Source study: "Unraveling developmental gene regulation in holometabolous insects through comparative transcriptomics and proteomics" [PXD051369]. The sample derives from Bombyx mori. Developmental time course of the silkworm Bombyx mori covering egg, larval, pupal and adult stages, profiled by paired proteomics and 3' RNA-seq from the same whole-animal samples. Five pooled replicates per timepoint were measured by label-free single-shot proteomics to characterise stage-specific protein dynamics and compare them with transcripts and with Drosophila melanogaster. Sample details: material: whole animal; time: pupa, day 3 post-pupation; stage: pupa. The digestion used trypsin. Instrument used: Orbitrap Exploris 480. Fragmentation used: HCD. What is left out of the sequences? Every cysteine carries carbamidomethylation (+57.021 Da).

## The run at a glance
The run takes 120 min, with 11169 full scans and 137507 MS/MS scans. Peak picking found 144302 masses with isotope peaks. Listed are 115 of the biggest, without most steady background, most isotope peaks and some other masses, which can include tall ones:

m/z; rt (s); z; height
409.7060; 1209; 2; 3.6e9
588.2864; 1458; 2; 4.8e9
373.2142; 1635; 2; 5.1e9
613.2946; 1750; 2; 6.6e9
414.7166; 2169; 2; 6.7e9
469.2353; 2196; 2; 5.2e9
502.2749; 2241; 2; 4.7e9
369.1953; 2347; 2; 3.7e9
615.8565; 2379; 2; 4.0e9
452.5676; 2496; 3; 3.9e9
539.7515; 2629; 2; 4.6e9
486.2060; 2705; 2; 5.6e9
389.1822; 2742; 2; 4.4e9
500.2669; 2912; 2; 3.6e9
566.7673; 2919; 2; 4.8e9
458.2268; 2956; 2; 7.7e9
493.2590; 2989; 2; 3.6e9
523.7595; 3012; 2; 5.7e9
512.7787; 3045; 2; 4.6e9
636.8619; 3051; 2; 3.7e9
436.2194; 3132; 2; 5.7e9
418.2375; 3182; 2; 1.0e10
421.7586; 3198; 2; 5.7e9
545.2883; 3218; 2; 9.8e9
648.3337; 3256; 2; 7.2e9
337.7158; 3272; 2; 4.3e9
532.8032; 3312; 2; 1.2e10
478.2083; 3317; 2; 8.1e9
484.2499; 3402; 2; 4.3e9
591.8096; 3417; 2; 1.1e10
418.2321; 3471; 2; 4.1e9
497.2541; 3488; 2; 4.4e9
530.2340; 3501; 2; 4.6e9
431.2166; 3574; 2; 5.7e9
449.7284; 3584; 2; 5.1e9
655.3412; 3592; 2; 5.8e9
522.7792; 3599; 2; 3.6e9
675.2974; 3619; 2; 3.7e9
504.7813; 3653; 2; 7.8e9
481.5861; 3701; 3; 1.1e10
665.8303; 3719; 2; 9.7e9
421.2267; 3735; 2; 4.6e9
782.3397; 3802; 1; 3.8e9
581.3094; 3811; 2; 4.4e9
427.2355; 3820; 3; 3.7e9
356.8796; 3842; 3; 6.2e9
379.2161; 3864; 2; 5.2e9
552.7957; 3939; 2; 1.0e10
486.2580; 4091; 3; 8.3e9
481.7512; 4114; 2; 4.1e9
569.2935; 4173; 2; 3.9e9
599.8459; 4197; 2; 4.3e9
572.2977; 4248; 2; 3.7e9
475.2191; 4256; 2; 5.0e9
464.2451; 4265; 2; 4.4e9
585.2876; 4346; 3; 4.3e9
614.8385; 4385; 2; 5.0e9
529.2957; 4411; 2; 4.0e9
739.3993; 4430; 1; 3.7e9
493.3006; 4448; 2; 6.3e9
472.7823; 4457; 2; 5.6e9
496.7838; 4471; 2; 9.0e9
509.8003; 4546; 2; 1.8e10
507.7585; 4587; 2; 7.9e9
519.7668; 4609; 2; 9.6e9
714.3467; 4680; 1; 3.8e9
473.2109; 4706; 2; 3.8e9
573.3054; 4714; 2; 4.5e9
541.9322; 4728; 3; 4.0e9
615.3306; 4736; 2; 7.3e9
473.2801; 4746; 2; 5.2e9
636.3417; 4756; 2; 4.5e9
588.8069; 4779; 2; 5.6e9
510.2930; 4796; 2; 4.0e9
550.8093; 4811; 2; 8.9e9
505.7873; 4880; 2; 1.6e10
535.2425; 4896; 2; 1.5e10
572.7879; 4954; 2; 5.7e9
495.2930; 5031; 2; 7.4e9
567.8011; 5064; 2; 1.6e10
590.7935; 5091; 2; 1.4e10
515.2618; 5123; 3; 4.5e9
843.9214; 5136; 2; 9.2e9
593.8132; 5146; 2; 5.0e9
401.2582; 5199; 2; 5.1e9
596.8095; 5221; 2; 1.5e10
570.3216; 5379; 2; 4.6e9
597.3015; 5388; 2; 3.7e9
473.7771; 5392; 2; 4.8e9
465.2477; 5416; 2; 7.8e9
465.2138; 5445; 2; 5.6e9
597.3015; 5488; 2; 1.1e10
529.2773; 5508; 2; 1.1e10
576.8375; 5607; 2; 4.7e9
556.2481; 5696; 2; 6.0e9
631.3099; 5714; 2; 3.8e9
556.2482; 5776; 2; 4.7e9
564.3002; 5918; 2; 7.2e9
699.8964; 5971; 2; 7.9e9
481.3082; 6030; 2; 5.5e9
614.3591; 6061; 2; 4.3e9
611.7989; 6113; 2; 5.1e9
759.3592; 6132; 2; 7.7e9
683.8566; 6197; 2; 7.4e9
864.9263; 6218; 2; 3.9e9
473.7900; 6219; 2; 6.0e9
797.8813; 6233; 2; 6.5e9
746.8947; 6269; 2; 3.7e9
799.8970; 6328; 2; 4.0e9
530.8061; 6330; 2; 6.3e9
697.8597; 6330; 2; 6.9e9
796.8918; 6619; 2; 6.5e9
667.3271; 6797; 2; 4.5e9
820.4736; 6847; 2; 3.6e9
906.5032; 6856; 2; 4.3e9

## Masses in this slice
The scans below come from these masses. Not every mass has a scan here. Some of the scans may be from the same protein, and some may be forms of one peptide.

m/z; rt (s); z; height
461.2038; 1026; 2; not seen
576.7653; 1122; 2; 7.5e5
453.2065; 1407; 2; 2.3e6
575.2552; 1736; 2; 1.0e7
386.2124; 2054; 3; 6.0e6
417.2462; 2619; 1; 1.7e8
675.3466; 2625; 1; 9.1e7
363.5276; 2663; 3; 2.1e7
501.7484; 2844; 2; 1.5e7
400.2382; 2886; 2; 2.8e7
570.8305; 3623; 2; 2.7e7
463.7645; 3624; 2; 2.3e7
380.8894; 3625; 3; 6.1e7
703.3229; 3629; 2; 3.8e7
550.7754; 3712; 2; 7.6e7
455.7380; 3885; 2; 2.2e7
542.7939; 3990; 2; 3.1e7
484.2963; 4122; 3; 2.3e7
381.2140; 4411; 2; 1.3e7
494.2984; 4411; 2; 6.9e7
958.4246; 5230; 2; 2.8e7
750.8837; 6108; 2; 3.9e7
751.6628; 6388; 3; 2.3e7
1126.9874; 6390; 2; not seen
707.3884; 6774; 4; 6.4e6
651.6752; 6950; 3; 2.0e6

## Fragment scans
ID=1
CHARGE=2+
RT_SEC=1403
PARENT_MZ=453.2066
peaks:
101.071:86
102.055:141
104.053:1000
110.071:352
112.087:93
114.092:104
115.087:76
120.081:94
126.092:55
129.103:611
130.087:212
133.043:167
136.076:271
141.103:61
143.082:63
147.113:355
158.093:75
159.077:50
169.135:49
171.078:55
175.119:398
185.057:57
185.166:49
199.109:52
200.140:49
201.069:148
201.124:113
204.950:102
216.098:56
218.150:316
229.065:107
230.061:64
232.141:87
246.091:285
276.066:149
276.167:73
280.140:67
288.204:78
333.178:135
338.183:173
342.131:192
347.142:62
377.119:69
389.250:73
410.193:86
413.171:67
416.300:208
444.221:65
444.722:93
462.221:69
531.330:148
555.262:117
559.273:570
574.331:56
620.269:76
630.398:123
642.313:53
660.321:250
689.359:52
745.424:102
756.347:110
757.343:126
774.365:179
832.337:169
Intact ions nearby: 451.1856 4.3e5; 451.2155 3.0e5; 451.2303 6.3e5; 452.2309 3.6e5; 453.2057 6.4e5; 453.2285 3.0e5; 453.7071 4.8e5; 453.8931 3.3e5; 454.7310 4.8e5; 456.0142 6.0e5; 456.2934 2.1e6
Candidate: MNTPEDAK
Match probability: 99%
Labelled peaks: 147.11 y1, 218.15 y2, 333.18 y3, 462.22 y4, 559.27 y5, 280.14 y5^2, 660.32 y6, 774.37 y7, 246.09 b2, 347.14 b3, 129.10 y1-H2O, 130.09 y1-NH3, 200.14 y2-H2O, 201.12 y2-NH3, 642.31 y6-H2O, 756.35 y7-H2O, 757.34 y7-NH3, 229.07 b2-NH3, 199.11 internal-TP, 216.10 internal-NT, 342.13 internal-PED, 413.17 internal-PEDA, 102.06 immonium E, 104.05 immonium M

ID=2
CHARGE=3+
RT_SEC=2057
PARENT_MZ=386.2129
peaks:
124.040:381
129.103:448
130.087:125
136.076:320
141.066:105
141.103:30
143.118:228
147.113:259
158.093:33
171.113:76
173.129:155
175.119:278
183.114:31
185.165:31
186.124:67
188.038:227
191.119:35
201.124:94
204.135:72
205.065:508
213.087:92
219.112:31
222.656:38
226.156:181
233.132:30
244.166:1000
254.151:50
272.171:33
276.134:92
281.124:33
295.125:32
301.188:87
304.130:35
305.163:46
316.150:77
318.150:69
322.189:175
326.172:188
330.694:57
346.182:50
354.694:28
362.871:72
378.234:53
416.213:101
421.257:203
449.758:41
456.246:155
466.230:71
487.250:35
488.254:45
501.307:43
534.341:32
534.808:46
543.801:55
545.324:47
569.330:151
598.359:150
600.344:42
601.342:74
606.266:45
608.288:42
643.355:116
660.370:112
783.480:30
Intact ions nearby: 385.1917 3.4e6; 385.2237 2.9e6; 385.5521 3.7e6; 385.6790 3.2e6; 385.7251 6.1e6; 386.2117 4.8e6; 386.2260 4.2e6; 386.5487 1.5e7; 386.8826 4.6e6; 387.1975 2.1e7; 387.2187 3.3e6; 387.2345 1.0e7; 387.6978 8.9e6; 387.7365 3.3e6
Candidate: KHENNLVFR
Match probability: 90%
Labelled peaks: 175.12 y1, 322.19 y2, 421.26 y3, 534.34 y4, 158.09 y1-NH3, 305.16 y2-NH3, 606.27 b5-NH3

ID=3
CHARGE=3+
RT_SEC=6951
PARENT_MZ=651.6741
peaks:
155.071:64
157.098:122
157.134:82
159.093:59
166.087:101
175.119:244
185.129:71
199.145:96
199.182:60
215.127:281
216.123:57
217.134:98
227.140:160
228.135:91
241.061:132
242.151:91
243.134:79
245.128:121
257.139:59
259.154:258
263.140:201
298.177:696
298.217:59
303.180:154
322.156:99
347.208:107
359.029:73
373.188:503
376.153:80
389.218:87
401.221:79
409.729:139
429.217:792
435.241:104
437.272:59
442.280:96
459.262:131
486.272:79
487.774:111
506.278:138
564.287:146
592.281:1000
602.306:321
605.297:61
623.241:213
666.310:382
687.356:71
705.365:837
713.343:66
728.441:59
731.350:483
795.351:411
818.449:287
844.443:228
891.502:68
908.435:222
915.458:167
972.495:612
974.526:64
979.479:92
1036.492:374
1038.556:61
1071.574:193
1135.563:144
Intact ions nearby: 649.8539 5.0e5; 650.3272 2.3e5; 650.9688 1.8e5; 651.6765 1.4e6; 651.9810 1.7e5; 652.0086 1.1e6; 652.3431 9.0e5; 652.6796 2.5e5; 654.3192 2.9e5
Candidate: (+42.01)-LAAMYLIVGALECALM(+15.99)R
Match probability: 85%
Labelled peaks: 175.12 y1, 322.16 y2, 435.24 y3, 506.28 y4, 666.31 y5, 795.35 y6, 908.44 y7, 979.48 y8, 1036.49 y9, 1135.56 y10, 227.14 b2, 298.18 b3, 429.22 b4, 592.28 b5, 705.37 b6, 818.45 b7, 442.28 y4-CH4SO, 245.13 y4-NH3^2, 602.31 y5-CH4SO, 731.35 y6-CH4SO, 844.44 y7-CH4SO, 972.50 y9-CH4SO, 687.36 b6-H2O, 199.15 a2, 401.22 a4, 564.29 a5, 157.10 internal-VG, 157.13 internal-AL-CO, 185.13 internal-AL, 228.14 internal-VGA, 242.15 internal-GAL, 243.13 internal-LE

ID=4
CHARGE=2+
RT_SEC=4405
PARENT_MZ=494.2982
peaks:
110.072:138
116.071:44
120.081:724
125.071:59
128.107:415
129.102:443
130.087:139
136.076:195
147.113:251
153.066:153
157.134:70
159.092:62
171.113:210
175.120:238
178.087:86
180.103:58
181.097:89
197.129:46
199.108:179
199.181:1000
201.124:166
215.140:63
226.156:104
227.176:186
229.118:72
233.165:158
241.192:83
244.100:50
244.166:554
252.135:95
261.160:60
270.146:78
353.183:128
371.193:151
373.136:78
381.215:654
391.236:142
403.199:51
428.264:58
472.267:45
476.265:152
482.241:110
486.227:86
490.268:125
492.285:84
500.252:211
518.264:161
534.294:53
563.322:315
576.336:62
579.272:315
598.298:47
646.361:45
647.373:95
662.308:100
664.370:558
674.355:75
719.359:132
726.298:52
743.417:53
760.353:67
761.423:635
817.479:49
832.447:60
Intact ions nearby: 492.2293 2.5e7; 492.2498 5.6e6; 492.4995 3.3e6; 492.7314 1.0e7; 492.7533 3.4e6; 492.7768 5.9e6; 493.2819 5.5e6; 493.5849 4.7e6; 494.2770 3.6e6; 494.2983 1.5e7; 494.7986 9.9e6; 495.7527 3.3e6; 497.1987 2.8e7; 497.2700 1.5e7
Candidate: LLPTATFPK
Match probability: 99%
Labelled peaks: 147.11 y1, 244.17 y2, 391.24 y3, 492.29 y4, 563.32 y5, 664.37 y6, 761.42 y7, 381.22 y7^2, 227.18 b2, 129.10 y1-H2O, 130.09 y1-NH3, 226.16 y2-H2O, 646.36 y6-H2O, 743.42 y7-H2O, 199.18 a2, 171.11 internal-PT-CO, 181.10 internal-PT-H2O, 199.11 internal-PT, 252.14 internal-PTA-H2O, 270.15 internal-PTA, 371.19 internal-PTAT, 518.26 internal-PTATF, 120.08 immonium F

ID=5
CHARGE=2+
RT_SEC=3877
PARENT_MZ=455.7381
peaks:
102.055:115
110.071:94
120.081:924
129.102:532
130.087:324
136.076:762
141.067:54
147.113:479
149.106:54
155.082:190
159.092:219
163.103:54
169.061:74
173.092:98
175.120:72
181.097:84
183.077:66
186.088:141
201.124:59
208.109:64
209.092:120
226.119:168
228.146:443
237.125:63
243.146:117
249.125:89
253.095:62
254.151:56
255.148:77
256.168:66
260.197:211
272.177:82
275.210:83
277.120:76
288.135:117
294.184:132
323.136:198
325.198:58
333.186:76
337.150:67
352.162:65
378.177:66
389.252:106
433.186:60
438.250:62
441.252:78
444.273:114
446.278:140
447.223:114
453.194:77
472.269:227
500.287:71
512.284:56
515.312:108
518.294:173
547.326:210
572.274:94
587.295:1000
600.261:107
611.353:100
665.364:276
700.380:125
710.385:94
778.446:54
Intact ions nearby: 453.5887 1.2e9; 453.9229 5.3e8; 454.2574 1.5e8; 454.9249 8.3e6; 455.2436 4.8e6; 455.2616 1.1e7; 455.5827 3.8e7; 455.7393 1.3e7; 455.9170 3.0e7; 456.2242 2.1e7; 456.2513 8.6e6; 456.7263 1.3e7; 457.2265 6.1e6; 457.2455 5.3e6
Candidate: EAYTWLK
Match probability: 99%
Labelled peaks: 147.11 y1, 260.20 y2, 446.28 y3, 547.33 y4, 710.39 y5, 129.10 y1-H2O, 130.09 y1-NH3, 183.08 b2-H2O, 102.06 a1, 173.09 a2, 447.22 p-NH3^2, 136.08 immonium Y, 159.09 immonium W
Another precursor seems to contribute: RAPFDLFENKK (3+, m/z 455.58): 228.15 b2, 275.21 y2, 325.20 b3, 389.25 y3, 472.27 b4, 518.29 y4, 587.30 b5, 665.36 y5, 700.38 b6, 778.45 y6

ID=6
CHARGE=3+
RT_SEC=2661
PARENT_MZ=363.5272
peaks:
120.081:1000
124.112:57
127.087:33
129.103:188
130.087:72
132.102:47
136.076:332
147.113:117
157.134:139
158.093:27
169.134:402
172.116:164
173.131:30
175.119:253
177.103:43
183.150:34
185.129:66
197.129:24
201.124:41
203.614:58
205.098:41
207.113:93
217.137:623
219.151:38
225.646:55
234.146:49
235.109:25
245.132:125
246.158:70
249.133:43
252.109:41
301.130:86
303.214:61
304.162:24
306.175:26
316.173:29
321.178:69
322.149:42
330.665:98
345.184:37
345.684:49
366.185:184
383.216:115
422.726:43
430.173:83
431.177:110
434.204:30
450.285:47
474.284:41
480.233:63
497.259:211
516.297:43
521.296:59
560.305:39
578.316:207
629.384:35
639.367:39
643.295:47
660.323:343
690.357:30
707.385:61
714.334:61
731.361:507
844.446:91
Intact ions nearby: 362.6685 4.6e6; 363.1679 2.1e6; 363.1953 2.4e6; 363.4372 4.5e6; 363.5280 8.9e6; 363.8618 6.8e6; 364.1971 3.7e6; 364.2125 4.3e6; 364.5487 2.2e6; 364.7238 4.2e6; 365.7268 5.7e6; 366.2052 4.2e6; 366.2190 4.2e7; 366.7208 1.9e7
Candidate: IMLAYNHAR
Match probability: 99%
Labelled peaks: 175.12 y1, 246.16 y2, 383.22 y3, 497.26 y4, 249.13 y4^2, 660.32 y5, 330.67 y5^2, 731.36 y6, 366.19 y6^2, 844.45 y7, 422.73 y7^2, 245.13 b2, 158.09 y1-NH3, 480.23 y4-NH3, 643.30 y5-NH3, 322.15 y5-NH3^2, 714.33 y6-NH3, 217.14 a2, 157.13 internal-LA-CO, 185.13 internal-LA, 207.11 internal-AY-CO, 235.11 internal-AY, 252.11 internal-NH, 136.08 immonium Y

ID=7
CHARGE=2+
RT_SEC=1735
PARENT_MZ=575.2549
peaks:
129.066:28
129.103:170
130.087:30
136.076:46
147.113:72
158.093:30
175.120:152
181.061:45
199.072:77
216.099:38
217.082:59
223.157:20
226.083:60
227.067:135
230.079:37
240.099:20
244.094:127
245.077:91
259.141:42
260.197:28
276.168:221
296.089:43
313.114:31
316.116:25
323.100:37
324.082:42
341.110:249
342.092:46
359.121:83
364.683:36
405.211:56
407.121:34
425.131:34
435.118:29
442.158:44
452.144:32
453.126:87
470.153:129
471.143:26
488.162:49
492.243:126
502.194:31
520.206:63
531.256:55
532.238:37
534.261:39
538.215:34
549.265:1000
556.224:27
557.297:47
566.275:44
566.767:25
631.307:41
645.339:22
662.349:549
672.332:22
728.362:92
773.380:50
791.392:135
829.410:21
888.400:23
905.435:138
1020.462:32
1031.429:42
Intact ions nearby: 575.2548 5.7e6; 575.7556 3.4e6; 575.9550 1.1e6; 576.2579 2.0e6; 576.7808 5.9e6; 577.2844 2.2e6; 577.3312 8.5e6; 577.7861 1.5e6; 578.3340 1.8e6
Candidate: EDNELGSETR
Match probability: 99%
Labelled peaks: 175.12 y1, 276.17 y2, 405.21 y3, 492.24 y4, 549.27 y5, 662.35 y6, 791.39 y7, 905.44 y8, 1020.46 y9, 245.08 b2, 359.12 b3, 488.16 b4, 158.09 y1-NH3, 259.14 y2-NH3, 531.26 y5-H2O, 532.24 y5-NH3, 773.38 y7-H2O, 227.07 b2-H2O, 341.11 b3-H2O, 342.09 b3-NH3, 470.15 b4-H2O, 217.08 a2, 216.10 internal-NE-CO, 226.08 internal-NE-H2O, 230.08 internal-DN, 244.09 internal-NE

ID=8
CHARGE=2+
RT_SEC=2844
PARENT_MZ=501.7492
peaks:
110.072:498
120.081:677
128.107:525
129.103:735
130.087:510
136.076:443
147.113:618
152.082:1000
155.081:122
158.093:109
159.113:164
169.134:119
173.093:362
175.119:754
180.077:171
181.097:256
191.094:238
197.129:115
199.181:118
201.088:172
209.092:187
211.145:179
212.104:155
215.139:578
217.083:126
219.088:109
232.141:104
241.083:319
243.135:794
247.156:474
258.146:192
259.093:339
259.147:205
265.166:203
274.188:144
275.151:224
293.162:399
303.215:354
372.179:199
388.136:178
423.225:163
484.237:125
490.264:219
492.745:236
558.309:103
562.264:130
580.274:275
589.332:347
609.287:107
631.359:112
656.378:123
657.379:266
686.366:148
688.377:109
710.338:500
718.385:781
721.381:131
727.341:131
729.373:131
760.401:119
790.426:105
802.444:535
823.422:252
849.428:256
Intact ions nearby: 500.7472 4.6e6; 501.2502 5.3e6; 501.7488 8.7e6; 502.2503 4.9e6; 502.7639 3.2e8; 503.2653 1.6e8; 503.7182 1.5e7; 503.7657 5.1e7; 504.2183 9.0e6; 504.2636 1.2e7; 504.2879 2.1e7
Candidate: (+42.01)-HLTGEFEK
Match probability: 85%
Labelled peaks: 147.11 y1, 423.23 y3, 609.29 y5, 710.34 y6, 823.42 y7, 180.08 b1, 293.16 b2, 580.27 b5, 727.34 b6, 129.10 y1-H2O, 130.09 y1-NH3, 258.15 y2-H2O, 275.15 b2-H2O, 562.26 b5-H2O, 152.08 a1, 265.17 a2, 492.75 p-H2O^2, 110.07 immonium H, 120.08 immonium F

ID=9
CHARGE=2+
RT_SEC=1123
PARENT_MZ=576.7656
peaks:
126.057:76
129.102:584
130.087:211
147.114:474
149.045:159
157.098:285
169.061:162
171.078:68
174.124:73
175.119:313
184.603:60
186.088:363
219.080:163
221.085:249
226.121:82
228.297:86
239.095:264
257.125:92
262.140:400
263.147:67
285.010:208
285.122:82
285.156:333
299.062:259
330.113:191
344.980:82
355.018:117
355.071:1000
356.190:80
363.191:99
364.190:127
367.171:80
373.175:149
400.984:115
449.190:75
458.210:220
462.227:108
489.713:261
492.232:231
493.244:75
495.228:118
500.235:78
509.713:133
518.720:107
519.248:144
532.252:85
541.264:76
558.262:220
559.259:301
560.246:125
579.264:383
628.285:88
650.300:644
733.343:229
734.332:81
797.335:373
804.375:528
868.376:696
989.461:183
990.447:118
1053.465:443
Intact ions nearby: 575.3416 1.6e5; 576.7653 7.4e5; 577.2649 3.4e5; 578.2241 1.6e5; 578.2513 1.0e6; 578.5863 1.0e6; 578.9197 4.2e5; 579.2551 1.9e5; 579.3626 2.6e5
Candidate: VGQAM(+15.99)ASTEDK
Match probability: 99%
Labelled peaks: 147.11 y1, 262.14 y2, 492.23 y4, 579.26 y5, 650.30 y6, 797.34 y7, 868.38 y8, 1053.47 y10, 157.10 b2, 285.16 b3, 356.19 b4, 130.09 y1-NH3, 373.18 y3-H2O, 733.34 y7-CH4SO, 804.38 y8-CH4SO, 489.71 y9-H2O^2, 989.46 y10-CH4SO, 518.72 y10-NH3^2, 129.10 a2, 186.09 internal-GQ, 219.08 internal-AM(+15.99), 257.13 internal-GQA

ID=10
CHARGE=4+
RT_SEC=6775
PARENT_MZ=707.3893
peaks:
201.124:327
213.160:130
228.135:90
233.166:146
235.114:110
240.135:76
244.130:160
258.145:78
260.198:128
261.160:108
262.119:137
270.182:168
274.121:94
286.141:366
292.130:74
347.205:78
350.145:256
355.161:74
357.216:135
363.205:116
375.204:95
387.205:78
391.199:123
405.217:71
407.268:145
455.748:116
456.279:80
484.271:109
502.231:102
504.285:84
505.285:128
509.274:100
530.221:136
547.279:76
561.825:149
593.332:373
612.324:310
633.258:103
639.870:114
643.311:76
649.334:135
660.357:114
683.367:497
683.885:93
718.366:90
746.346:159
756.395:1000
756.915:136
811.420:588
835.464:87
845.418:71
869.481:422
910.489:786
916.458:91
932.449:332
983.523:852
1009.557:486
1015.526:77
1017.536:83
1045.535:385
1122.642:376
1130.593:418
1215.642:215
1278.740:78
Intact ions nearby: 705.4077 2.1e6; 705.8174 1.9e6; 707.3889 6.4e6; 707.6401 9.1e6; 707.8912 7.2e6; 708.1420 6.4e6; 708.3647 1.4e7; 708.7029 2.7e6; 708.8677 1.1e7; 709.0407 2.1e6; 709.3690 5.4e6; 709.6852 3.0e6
Candidate: TVVPHDPEGILGVFSGVLVVQAGAHATR
Match probability: 99%
Labelled peaks: 347.21 y3, 612.32 y6, 683.37 y7, 811.42 y8, 910.49 y9, 455.75 y9^2, 1009.56 y10, 505.29 y10^2, 1122.64 y11, 561.83 y11^2, 1278.74 y13, 639.87 y13^2, 756.92 y15^2, 201.12 b2, 649.33 b6, 932.45 b9, 1045.54 b10, 1215.64 b12, 1017.54 a10, 213.16 internal-VL, 228.14 internal-VQ, 244.13 internal-SGV, 270.18 internal-LGV, 274.12 internal-FSG-H2O, 292.13 internal-FSG, 350.15 internal-PHD, 357.22 internal-SGVL, 391.20 internal-GVFS

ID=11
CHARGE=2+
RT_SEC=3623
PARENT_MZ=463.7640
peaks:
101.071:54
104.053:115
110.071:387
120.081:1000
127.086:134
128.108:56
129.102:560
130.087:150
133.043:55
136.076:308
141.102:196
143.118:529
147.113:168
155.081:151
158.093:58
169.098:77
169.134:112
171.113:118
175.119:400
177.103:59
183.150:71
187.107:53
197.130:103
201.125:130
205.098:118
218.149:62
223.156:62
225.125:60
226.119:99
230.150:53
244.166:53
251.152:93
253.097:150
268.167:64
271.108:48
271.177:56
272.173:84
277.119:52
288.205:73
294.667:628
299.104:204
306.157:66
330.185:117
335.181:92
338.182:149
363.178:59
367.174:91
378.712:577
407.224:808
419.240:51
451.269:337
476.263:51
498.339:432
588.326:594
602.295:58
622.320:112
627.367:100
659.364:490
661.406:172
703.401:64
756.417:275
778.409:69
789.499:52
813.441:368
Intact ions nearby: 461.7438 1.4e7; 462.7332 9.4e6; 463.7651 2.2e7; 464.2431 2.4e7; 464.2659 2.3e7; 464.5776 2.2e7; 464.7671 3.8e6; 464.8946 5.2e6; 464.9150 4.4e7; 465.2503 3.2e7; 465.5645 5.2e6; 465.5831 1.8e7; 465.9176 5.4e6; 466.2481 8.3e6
Candidate: LGPAHLYR
Match probability: 99%
Labelled peaks: 175.12 y1, 338.18 y2, 451.27 y3, 588.33 y4, 294.67 y4^2, 659.36 y5, 330.19 y5^2, 756.42 y6, 378.71 y6^2, 813.44 y7, 407.22 y7^2, 171.11 b2, 268.17 b3, 476.26 b5, 158.09 y1-NH3, 143.12 a2, 127.09 internal-GP-CO, 141.10 internal-PA-CO, 155.08 internal-GP, 169.10 internal-PA, 223.16 internal-HL-CO, 226.12 internal-GPA, 251.15 internal-HL, 306.16 internal-PAH, 363.18 internal-GPAH, 419.24 internal-PAHL, 110.07 immonium H, 136.08 immonium Y

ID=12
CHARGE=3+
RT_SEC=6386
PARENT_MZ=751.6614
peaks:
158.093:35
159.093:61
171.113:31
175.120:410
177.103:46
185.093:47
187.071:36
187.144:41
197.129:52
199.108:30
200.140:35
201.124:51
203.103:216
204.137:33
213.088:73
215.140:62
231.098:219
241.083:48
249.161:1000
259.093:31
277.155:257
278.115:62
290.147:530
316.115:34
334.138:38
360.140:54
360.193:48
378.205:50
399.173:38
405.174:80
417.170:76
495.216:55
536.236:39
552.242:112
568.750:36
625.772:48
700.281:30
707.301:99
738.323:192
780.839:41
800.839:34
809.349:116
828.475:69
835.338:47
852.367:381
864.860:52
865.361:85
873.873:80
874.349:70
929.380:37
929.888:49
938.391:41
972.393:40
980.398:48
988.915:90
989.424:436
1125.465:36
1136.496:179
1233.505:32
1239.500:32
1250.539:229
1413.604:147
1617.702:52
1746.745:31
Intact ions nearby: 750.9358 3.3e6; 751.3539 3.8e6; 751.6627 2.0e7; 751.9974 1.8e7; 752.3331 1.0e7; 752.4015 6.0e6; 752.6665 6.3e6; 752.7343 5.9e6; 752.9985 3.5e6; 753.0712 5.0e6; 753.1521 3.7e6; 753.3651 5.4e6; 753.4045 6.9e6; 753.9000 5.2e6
Candidate: YLTEEGFYNFHNWFDDR
Match probability: 99%
Labelled peaks: 175.12 y1, 290.15 y2, 405.17 y3, 552.24 y4, 738.32 y5, 852.37 y6, 989.42 y7, 495.22 y7^2, 1136.50 y8, 568.75 y8^2, 1250.54 y9, 625.77 y9^2, 1413.60 y10, 707.30 y10^2, 780.84 y11^2, 1617.70 y12, 809.35 y12^2, 1746.75 y13, 873.87 y13^2, 938.39 y14^2, 988.92 y15^2, 277.16 b2, 378.21 b3, 158.09 y1-NH3, 835.34 y6-NH3, 972.39 y7-NH3, 1233.51 y9-NH3, 800.84 y12-NH3^2, 864.86 y13-H2O^2, 865.36 y13-NH3^2, 929.38 y14-H2O^2, 929.89 y14-NH3^2, 980.40 y15-NH3^2, 360.19 b3-H2O, 249.16 a2, 187.07 internal-EG, 187.14 internal-LT-CO, 197.13 internal-LT-H2O, 203.10 internal-TE-CO, 213.09 internal-TE-H2O, 215.14 internal-LT, 231.10 internal-TE, 241.08 internal-EE-H2O, 259.09 internal-EE, 278.12 internal-YN, 316.12 internal-EEG, 334.14 internal-EGF, 360.14 internal-TEE, 159.09 immonium W

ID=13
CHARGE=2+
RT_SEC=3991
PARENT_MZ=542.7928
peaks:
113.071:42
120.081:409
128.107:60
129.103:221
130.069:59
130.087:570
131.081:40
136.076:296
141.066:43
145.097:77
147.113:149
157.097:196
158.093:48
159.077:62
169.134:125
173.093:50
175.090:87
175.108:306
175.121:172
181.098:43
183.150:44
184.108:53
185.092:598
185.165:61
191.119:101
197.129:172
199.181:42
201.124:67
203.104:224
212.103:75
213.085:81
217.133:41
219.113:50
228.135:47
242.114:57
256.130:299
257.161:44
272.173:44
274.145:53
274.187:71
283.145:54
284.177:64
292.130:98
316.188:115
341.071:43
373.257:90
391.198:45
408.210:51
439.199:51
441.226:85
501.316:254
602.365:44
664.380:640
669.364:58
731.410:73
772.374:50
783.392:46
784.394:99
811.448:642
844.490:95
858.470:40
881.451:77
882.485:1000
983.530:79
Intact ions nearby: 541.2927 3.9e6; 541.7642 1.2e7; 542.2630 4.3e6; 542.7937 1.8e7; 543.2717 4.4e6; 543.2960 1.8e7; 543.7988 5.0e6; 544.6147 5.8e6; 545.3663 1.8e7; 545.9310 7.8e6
Candidate: TTAFYQVVR
Match probability: 99%
Labelled peaks: 175.12 y1, 274.19 y2, 373.26 y3, 501.32 y4, 664.38 y5, 811.45 y6, 882.49 y7, 983.53 y8, 203.10 b2, 158.09 y1-NH3, 257.16 y2-NH3, 185.09 b2-H2O, 256.13 b3-H2O, 175.11 a2, 145.10 internal-TA-CO, 173.09 internal-TA, 191.12 internal-AF-CO, 219.11 internal-AF, 228.14 internal-QV, 292.13 internal-YQ, 391.20 internal-YQV, 439.20 internal-FYQ, 120.08 immonium F, 136.08 immonium Y

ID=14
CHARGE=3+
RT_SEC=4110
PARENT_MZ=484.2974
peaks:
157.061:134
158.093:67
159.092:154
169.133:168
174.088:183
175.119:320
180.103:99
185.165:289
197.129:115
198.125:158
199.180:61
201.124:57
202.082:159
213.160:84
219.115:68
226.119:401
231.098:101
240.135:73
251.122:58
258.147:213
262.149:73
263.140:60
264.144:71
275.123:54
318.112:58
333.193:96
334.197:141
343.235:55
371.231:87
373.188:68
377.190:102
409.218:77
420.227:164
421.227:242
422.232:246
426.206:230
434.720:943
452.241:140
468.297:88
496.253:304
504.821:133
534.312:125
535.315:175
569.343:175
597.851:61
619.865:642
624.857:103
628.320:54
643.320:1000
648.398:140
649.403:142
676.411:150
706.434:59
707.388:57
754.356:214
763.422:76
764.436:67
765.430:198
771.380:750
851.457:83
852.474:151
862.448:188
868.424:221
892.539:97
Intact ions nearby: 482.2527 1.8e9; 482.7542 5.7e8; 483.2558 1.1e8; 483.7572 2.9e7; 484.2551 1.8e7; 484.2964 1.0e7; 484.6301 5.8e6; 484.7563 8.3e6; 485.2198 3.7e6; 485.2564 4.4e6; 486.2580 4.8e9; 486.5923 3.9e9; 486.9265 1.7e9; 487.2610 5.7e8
Candidate: VLTEVSVVRPPVR
Match probability: 95%
Labelled peaks: 175.12 y1, 468.30 y4, 504.82 y9^2, 569.34 y10^2, 619.87 y11^2, 676.41 y12^2, 213.16 b2, 158.09 y1-NH3, 706.43 y6-NH3, 892.54 y8-NH3, 185.17 a2

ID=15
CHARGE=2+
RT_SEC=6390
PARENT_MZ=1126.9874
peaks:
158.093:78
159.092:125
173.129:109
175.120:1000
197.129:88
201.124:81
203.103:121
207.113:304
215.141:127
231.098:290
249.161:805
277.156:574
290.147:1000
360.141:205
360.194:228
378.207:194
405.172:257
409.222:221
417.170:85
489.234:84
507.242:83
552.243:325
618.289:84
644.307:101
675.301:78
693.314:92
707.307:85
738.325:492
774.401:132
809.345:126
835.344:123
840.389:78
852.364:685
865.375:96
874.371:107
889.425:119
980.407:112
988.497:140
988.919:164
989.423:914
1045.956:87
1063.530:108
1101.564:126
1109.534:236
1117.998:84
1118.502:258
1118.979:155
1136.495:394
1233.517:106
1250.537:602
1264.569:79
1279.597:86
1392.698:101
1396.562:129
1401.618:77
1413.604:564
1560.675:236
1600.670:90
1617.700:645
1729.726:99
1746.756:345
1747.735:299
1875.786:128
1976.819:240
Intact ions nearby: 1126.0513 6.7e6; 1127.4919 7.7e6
The same neutral mass as scan 12, in a different charge state and at about the same time. The peaks in common include that scan's y8, y9, y10, y10^2, y12, y12^2, y13 and y15^2.
Candidate: YLTEEGFYNFHNWFDDR
Match probability: 99%
Labelled peaks: 175.12 y1, 290.15 y2, 405.17 y3, 552.24 y4, 738.33 y5, 852.36 y6, 989.42 y7, 1136.50 y8, 1250.54 y9, 1413.60 y10, 707.31 y10^2, 1560.68 y11, 1617.70 y12, 809.35 y12^2, 1746.76 y13, 1875.79 y14, 1976.82 y15, 988.92 y15^2, 277.16 b2, 378.21 b3, 507.24 b4, 693.31 b6, 840.39 b7, 1264.57 b10, 1401.62 b11, 158.09 y1-NH3, 835.34 y6-NH3, 1233.52 y9-NH3, 1396.56 y10-NH3, 1600.67 y12-NH3, 1729.73 y13-NH3, 980.41 y15-NH3^2, 360.19 b3-H2O, 489.23 b4-H2O, 618.29 b5-H2O, 675.30 b6-H2O, 249.16 a2, 1118.00 p-H2O^2, 197.13 internal-LT-H2O, 203.10 internal-TE-CO, 215.14 internal-LT, 231.10 internal-TE, 360.14 internal-TEE, 159.09 immonium W

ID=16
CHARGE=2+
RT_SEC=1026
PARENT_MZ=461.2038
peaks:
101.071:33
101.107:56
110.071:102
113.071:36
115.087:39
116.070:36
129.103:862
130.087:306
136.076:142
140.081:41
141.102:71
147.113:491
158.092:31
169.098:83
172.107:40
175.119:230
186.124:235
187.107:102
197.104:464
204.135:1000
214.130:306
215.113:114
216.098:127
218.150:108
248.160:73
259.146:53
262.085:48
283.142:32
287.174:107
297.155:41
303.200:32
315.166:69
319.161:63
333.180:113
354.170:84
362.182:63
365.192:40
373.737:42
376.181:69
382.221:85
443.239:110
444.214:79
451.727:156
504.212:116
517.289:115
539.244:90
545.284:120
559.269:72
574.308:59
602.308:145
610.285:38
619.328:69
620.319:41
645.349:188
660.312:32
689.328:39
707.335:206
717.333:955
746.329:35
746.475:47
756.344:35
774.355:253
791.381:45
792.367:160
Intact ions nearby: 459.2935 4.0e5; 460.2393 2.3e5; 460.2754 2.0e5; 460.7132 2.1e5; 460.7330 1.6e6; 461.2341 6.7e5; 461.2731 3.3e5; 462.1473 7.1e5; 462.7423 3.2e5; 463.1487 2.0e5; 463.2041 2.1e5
Relative to scan 1, the neutral mass is about 15.99 Da heavier. Recurring here: scan 1's y1, y2, y3, y5, y6 and y7. Shifted by that mass: that scan's b2 to 262.09.
Candidate: M(+15.99)NTPEDAK
Match probability: 99%
Labelled peaks: 147.11 y1, 218.15 y2, 333.18 y3, 559.27 y5, 660.31 y6, 774.36 y7, 262.09 b2, 129.10 y1-H2O, 130.09 y1-NH3, 315.17 y3-H2O, 444.21 y4-H2O, 756.34 y7-H2O, 101.11 immonium K

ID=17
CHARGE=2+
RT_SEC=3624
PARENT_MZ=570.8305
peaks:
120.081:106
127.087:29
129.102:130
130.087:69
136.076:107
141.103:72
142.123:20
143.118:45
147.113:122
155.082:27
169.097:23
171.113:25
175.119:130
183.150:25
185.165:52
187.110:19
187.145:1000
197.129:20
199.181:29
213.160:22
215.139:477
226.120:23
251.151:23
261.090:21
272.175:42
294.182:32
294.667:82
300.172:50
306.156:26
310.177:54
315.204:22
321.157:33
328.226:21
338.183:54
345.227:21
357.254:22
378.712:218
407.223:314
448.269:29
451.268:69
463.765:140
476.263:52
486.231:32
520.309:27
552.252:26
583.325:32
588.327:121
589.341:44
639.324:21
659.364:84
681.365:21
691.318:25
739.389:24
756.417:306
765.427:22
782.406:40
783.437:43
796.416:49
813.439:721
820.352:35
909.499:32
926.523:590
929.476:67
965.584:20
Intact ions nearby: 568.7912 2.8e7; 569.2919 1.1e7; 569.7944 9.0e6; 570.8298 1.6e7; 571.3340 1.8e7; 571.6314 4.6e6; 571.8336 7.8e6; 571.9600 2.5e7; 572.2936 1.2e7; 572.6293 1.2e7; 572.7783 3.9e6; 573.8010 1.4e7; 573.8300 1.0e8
Compared with scan 11, this peptide measures about 214.13 Da heavier. The two peak together, so the shorter may have broken off the longer in the ion source. Shared peaks include scan 11's y2, y3, y4, y5, y6, y6^2, y7 and y7^2.
Candidate: TLLGPAHLYR
Match probability: 99%
Labelled peaks: 175.12 y1, 338.18 y2, 451.27 y3, 588.33 y4, 659.36 y5, 756.42 y6, 378.71 y6^2, 813.44 y7, 407.22 y7^2, 926.52 y8, 463.77 y8^2, 520.31 y9^2, 215.14 b2, 328.23 b3, 321.16 y2-NH3, 739.39 y6-NH3, 796.42 y7-NH3, 909.50 y8-NH3, 197.13 b2-H2O, 187.15 a2, 127.09 internal-GP-CO, 141.10 internal-PA-CO, 143.12 internal-LG-CO, 155.08 internal-GP, 169.10 internal-PA, 171.11 internal-LG, 226.12 internal-GPA, 251.15 internal-HL, 306.16 internal-PAH, 136.08 immonium Y

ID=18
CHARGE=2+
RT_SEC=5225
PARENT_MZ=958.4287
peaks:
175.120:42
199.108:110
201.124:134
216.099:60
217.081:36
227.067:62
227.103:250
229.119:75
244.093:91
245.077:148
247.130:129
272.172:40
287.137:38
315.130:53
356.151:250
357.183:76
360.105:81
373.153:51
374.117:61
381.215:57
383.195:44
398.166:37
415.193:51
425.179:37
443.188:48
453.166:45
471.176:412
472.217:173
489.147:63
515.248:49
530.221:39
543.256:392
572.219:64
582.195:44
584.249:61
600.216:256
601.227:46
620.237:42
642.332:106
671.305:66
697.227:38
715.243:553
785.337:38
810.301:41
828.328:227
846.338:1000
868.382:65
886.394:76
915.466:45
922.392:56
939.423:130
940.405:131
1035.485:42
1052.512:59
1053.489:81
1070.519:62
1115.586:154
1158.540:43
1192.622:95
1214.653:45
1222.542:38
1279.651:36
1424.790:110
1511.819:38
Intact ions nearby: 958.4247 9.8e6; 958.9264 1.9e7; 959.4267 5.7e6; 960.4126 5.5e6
Candidate: DLQDAQNTALPEEDEDL
Match probability: 95%
Labelled peaks: 247.13 y2, 620.24 y5, 846.34 y7, 229.12 b2, 357.18 b3, 671.31 b6, 785.34 b7, 886.39 b8, 1070.52 b10, 828.33 y7-H2O, 868.38 b8-H2O, 939.42 b9-H2O, 940.41 b9-NH3, 1052.51 b10-H2O, 1053.49 b10-NH3, 201.12 a2, 287.14 internal-NTA, 315.13 internal-QDA, 360.11 internal-DED, 415.19 internal-AQNT, 443.19 internal-QDAQ, 471.18 internal-PEED, 489.15 internal-EDED, 600.22 internal-PEEDE, 715.24 internal-PEEDED

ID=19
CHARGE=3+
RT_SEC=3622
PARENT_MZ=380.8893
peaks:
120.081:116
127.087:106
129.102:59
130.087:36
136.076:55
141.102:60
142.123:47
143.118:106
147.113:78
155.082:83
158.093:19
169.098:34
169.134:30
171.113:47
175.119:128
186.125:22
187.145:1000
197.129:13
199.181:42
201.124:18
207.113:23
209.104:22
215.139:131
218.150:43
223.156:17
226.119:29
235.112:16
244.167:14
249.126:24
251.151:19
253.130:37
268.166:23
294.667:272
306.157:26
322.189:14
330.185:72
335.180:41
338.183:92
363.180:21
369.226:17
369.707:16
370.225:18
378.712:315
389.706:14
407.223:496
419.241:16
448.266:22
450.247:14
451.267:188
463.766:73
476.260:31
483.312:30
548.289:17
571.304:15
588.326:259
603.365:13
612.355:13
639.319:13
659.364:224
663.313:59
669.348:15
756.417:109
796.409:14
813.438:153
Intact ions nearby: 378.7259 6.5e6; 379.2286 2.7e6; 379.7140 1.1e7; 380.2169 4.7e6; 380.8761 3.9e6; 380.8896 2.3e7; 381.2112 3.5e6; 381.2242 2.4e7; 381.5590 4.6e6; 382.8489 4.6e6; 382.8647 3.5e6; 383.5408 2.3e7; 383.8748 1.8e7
Same neutral mass as scan 17, in a different charge state and at about the same time. Recurring here: that scan's y3, y4, y5, y6, y6^2, y7, y7^2 and y8^2.
Candidate: TLLGPAHLYR
Match probability: 99%
Labelled peaks: 175.12 y1, 338.18 y2, 451.27 y3, 588.33 y4, 294.67 y4^2, 659.36 y5, 330.19 y5^2, 756.42 y6, 378.71 y6^2, 813.44 y7, 407.22 y7^2, 463.77 y8^2, 215.14 b2, 158.09 y1-NH3, 571.30 y4-NH3, 796.41 y7-NH3, 197.13 b2-H2O, 187.15 a2, 127.09 internal-GP-CO, 141.10 internal-PA-CO, 143.12 internal-LG-CO, 155.08 internal-GP, 169.10 internal-PA, 171.11 internal-LG, 209.10 internal-AH, 223.16 internal-HL-CO, 226.12 internal-GPA, 251.15 internal-HL, 268.17 internal-LGP, 306.16 internal-PAH, 322.19 internal-AHL, 363.18 internal-GPAH, 419.24 internal-PAHL, 136.08 immonium Y

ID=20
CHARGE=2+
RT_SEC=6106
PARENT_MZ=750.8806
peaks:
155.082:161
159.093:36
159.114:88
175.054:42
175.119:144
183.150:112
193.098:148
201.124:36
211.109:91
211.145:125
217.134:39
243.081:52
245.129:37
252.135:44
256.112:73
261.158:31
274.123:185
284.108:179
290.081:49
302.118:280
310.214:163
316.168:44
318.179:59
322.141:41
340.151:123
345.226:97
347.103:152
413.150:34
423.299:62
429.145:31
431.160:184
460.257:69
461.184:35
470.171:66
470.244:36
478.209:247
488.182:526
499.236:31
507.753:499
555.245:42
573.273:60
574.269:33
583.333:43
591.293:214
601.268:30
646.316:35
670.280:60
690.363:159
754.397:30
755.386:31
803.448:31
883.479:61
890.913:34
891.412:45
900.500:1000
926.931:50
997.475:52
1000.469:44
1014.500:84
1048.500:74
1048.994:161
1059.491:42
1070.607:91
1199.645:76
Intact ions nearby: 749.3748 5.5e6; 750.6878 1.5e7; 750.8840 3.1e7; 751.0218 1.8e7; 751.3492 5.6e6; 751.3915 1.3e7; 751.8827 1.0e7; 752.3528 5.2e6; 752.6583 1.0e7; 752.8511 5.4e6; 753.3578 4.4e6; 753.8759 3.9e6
Candidate: (+42.01)-VCEGIPIVLCGNK
Match probability: 90%
Labelled peaks: 261.16 y2, 318.18 y3, 478.21 y4, 591.29 y5, 690.36 y6, 803.45 y7, 900.50 y8, 1070.61 y10, 1199.65 y11, 302.12 b2, 431.16 b3, 488.18 b4, 601.27 b5, 461.18 y4-NH3, 574.27 y5-NH3, 883.48 y8-NH3, 284.11 b2-H2O, 413.15 b3-H2O, 470.17 b4-H2O, 274.12 a2, 573.27 a5, 183.15 internal-IP-CO, 211.15 internal-IP, 290.08 internal-CE, 310.21 internal-PIV, 347.10 internal-CEG, 423.30 internal-IPIV, 583.33 internal-PIVLC

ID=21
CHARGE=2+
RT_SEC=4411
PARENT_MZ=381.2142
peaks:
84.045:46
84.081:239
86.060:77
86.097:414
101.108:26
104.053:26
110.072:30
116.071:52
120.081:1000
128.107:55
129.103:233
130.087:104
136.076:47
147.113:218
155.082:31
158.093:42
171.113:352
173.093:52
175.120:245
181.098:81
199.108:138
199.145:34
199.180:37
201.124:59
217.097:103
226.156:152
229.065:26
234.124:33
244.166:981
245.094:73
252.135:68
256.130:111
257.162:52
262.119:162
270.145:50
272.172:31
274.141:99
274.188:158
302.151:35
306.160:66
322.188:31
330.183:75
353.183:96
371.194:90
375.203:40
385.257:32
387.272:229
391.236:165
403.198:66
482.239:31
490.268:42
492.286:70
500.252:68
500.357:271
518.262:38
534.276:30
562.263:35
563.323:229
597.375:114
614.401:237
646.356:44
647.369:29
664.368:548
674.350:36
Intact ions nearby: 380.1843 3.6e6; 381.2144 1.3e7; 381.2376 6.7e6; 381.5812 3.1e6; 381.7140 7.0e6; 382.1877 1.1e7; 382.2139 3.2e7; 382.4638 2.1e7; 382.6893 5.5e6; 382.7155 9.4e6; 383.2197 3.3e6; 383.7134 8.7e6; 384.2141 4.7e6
Compared with scan 4, this peptide measures about 226.17 Da lighter. The two peak together, so the shorter may have broken off the longer in the ion source. Shared peaks include scan 4's y1, y2, y3, y4, y5 and y6.
Candidate: PTATFPK
Match probability: 99%
Labelled peaks: 147.11 y1, 244.17 y2, 391.24 y3, 492.29 y4, 563.32 y5, 664.37 y6, 199.11 b2, 270.15 b3, 371.19 b4, 518.26 b5, 129.10 y1-H2O, 130.09 y1-NH3, 226.16 y2-H2O, 646.36 y6-H2O, 181.10 b2-H2O, 252.14 b3-H2O, 353.18 b4-H2O, 500.25 b5-H2O, 171.11 a2, 490.27 a5, 155.08 internal-TA-H2O, 173.09 internal-TA, 256.13 internal-TAT-H2O, 274.14 internal-TAT, 84.08 immonium K-NH3, 101.11 immonium K, 120.08 immonium F

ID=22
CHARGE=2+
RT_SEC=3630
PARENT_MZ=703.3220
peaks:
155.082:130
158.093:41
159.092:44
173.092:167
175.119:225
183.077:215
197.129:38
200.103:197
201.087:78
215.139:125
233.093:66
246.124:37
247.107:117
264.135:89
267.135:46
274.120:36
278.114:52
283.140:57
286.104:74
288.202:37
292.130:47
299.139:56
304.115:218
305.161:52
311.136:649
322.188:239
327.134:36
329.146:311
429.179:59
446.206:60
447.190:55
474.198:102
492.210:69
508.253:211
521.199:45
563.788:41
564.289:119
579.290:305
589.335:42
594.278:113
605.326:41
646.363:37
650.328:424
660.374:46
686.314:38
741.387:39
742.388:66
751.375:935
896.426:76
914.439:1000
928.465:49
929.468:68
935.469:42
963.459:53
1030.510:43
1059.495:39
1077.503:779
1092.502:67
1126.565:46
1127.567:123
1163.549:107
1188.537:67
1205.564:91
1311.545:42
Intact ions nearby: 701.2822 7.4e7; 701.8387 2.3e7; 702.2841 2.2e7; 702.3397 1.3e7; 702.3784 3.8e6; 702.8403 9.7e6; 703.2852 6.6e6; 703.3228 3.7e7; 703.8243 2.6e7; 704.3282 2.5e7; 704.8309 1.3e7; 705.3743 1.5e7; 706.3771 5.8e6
Candidate: EAQYYTAAGEFR
Match probability: 99%
Labelled peaks: 175.12 y1, 322.19 y2, 508.25 y4, 579.29 y5, 650.33 y6, 751.38 y7, 914.44 y8, 1077.50 y9, 1205.56 y10, 201.09 b2, 329.15 b3, 492.21 b4, 158.09 y1-NH3, 305.16 y2-NH3, 896.43 y8-H2O, 1059.50 y9-H2O, 1188.54 y10-NH3, 594.28 y10-H2O^2, 183.08 b2-H2O, 311.14 b3-H2O, 474.20 b4-H2O, 173.09 a2, 200.10 internal-AQ, 264.14 internal-QY-CO, 292.13 internal-QY, 299.14 internal-YY-CO, 327.13 internal-YY

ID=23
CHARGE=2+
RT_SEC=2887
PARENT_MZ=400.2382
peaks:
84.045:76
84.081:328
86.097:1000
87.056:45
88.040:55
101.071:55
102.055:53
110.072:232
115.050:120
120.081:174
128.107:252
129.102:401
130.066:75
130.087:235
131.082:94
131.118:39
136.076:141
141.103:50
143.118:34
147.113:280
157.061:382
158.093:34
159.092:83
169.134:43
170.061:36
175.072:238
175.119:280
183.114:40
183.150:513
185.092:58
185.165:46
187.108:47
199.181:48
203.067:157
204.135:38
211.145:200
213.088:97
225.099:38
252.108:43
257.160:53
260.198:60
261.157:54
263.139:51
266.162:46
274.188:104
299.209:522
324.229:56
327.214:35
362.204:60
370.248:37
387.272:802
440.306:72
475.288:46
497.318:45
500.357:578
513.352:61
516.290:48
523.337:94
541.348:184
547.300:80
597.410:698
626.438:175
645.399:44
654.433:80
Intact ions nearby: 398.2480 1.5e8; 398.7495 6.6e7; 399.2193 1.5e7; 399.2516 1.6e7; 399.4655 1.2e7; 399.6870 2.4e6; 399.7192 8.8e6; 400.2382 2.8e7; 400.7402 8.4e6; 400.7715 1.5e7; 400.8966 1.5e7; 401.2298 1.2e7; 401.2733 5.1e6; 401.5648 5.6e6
Candidate: SDPIIVR
Match probability: 98%
Labelled peaks: 175.12 y1, 274.19 y2, 387.27 y3, 500.36 y4, 597.41 y5, 299.21 y5^2, 203.07 b2, 158.09 y1-NH3, 257.16 y2-NH3, 370.25 y3-NH3, 175.07 a2, 183.15 internal-PI-CO, 185.09 internal-DP-CO, 211.15 internal-PI, 213.09 internal-DP, 324.23 internal-PII, 86.10 immonium L/I, 88.04 immonium D

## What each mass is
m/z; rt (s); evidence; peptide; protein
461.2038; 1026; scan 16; M(+15.99)NTPEDAK; Dolichyl-diphosphooligosaccharide--protein glycosyltransferase subunit STT3A (A0A8R2AGQ2)
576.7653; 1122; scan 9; VGQAM(+15.99)ASTEDK; Dolichyl-diphosphooligosaccharide--protein glycosyltransferase subunit STT3A (A0A8R2AGQ2)
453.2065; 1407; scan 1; MNTPEDAK; Dolichyl-diphosphooligosaccharide--protein glycosyltransferase subunit STT3A (A0A8R2AGQ2)
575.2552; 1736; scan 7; EDNELGSETR; Heparan-alpha-glucosaminide N-acetyltransferase (A0A8R2M444)
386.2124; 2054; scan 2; KHENNLVFR; Dolichyl-diphosphooligosaccharide--protein glycosyltransferase subunit STT3A (A0A8R2AGQ2)
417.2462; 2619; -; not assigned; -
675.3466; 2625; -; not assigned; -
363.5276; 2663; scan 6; IMLAYNHAR; Heparan-alpha-glucosaminide N-acetyltransferase (A0A8R2M444)
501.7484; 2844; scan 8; (+42.01)-HLTGEFEK; GTP-binding nuclear protein (Q2F5M1)
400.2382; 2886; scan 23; SDPIIVR; Heparan-alpha-glucosaminide N-acetyltransferase (A0A8R2M444)
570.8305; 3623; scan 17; TLLGPAHLYR; Heparan-alpha-glucosaminide N-acetyltransferase (A0A8R2M444)
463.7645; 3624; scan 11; LGPAHLYR; Heparan-alpha-glucosaminide N-acetyltransferase (A0A8R2M444)
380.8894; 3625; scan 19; TLLGPAHLYR; Heparan-alpha-glucosaminide N-acetyltransferase (A0A8R2M444)
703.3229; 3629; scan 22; EAQYYTAAGEFR; Dolichyl-diphosphooligosaccharide--protein glycosyltransferase subunit STT3A (A0A8R2AGQ2)
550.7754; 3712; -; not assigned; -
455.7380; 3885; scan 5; EAYTWLK; Dolichyl-diphosphooligosaccharide--protein glycosyltransferase subunit STT3A (A0A8R2AGQ2)
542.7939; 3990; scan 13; TTAFYQVVR; Heparan-alpha-glucosaminide N-acetyltransferase (A0A8R2M444)
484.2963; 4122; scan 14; VLTEVSVVRPPVR; Heparan-alpha-glucosaminide N-acetyltransferase (A0A8R2M444)
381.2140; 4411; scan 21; PTATFPK; Heparan-alpha-glucosaminide N-acetyltransferase (A0A8R2M444)
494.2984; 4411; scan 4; LLPTATFPK; Heparan-alpha-glucosaminide N-acetyltransferase (A0A8R2M444)
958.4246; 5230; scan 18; DLQDAQNTALPEEDEDL; GTP-binding nuclear protein (Q2F5M1)
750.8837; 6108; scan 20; (+42.01)-VCEGIPIVLCGNK; GTP-binding nuclear protein (Q2F5M1)
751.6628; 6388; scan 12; YLTEEGFYNFHNWFDDR; Dolichyl-diphosphooligosaccharide--protein glycosyltransferase subunit STT3A (A0A8R2AGQ2)
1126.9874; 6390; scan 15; YLTEEGFYNFHNWFDDR; Dolichyl-diphosphooligosaccharide--protein glycosyltransferase subunit STT3A (A0A8R2AGQ2)
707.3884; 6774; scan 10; TVVPHDPEGILGVFSGVLVVQAGAHATR; Heparan-alpha-glucosaminide N-acetyltransferase (A0A8R2M444)
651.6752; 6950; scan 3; (+42.01)-LAAMYLIVGALECALM(+15.99)R; Heparan-alpha-glucosaminide N-acetyltransferase (A0A8R2M444)

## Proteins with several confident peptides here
- Scans 1, 2, 5, 9, 12, 15, 16 and 22: 6 peptides of Dolichyl-diphosphooligosaccharide--protein glycosyltransferase subunit STT3A (101737095, A0A8R2AGQ2). These scans cover residues 64-80, 450-458, 512-526, 560-570 and 619-630 of its 707 residues.
- Scans 3, 4, 6, 7, 10, 11, 13, 14, 17, 19, 21 and 23: 11 peptides of Heparan-alpha-glucosaminide N-acetyltransferase (A0A8R2M444). These scans cover residues 49-64, 157-179, 250-258, 289-305, 383-392 and 402-438 of its 571 residues.
- Scans 8, 18 and 20: 3 peptides of GTP-binding nuclear protein (692970, Q2F5M1). These scans cover residues 27-34, 108-120 and 197-213 of its 213 residues.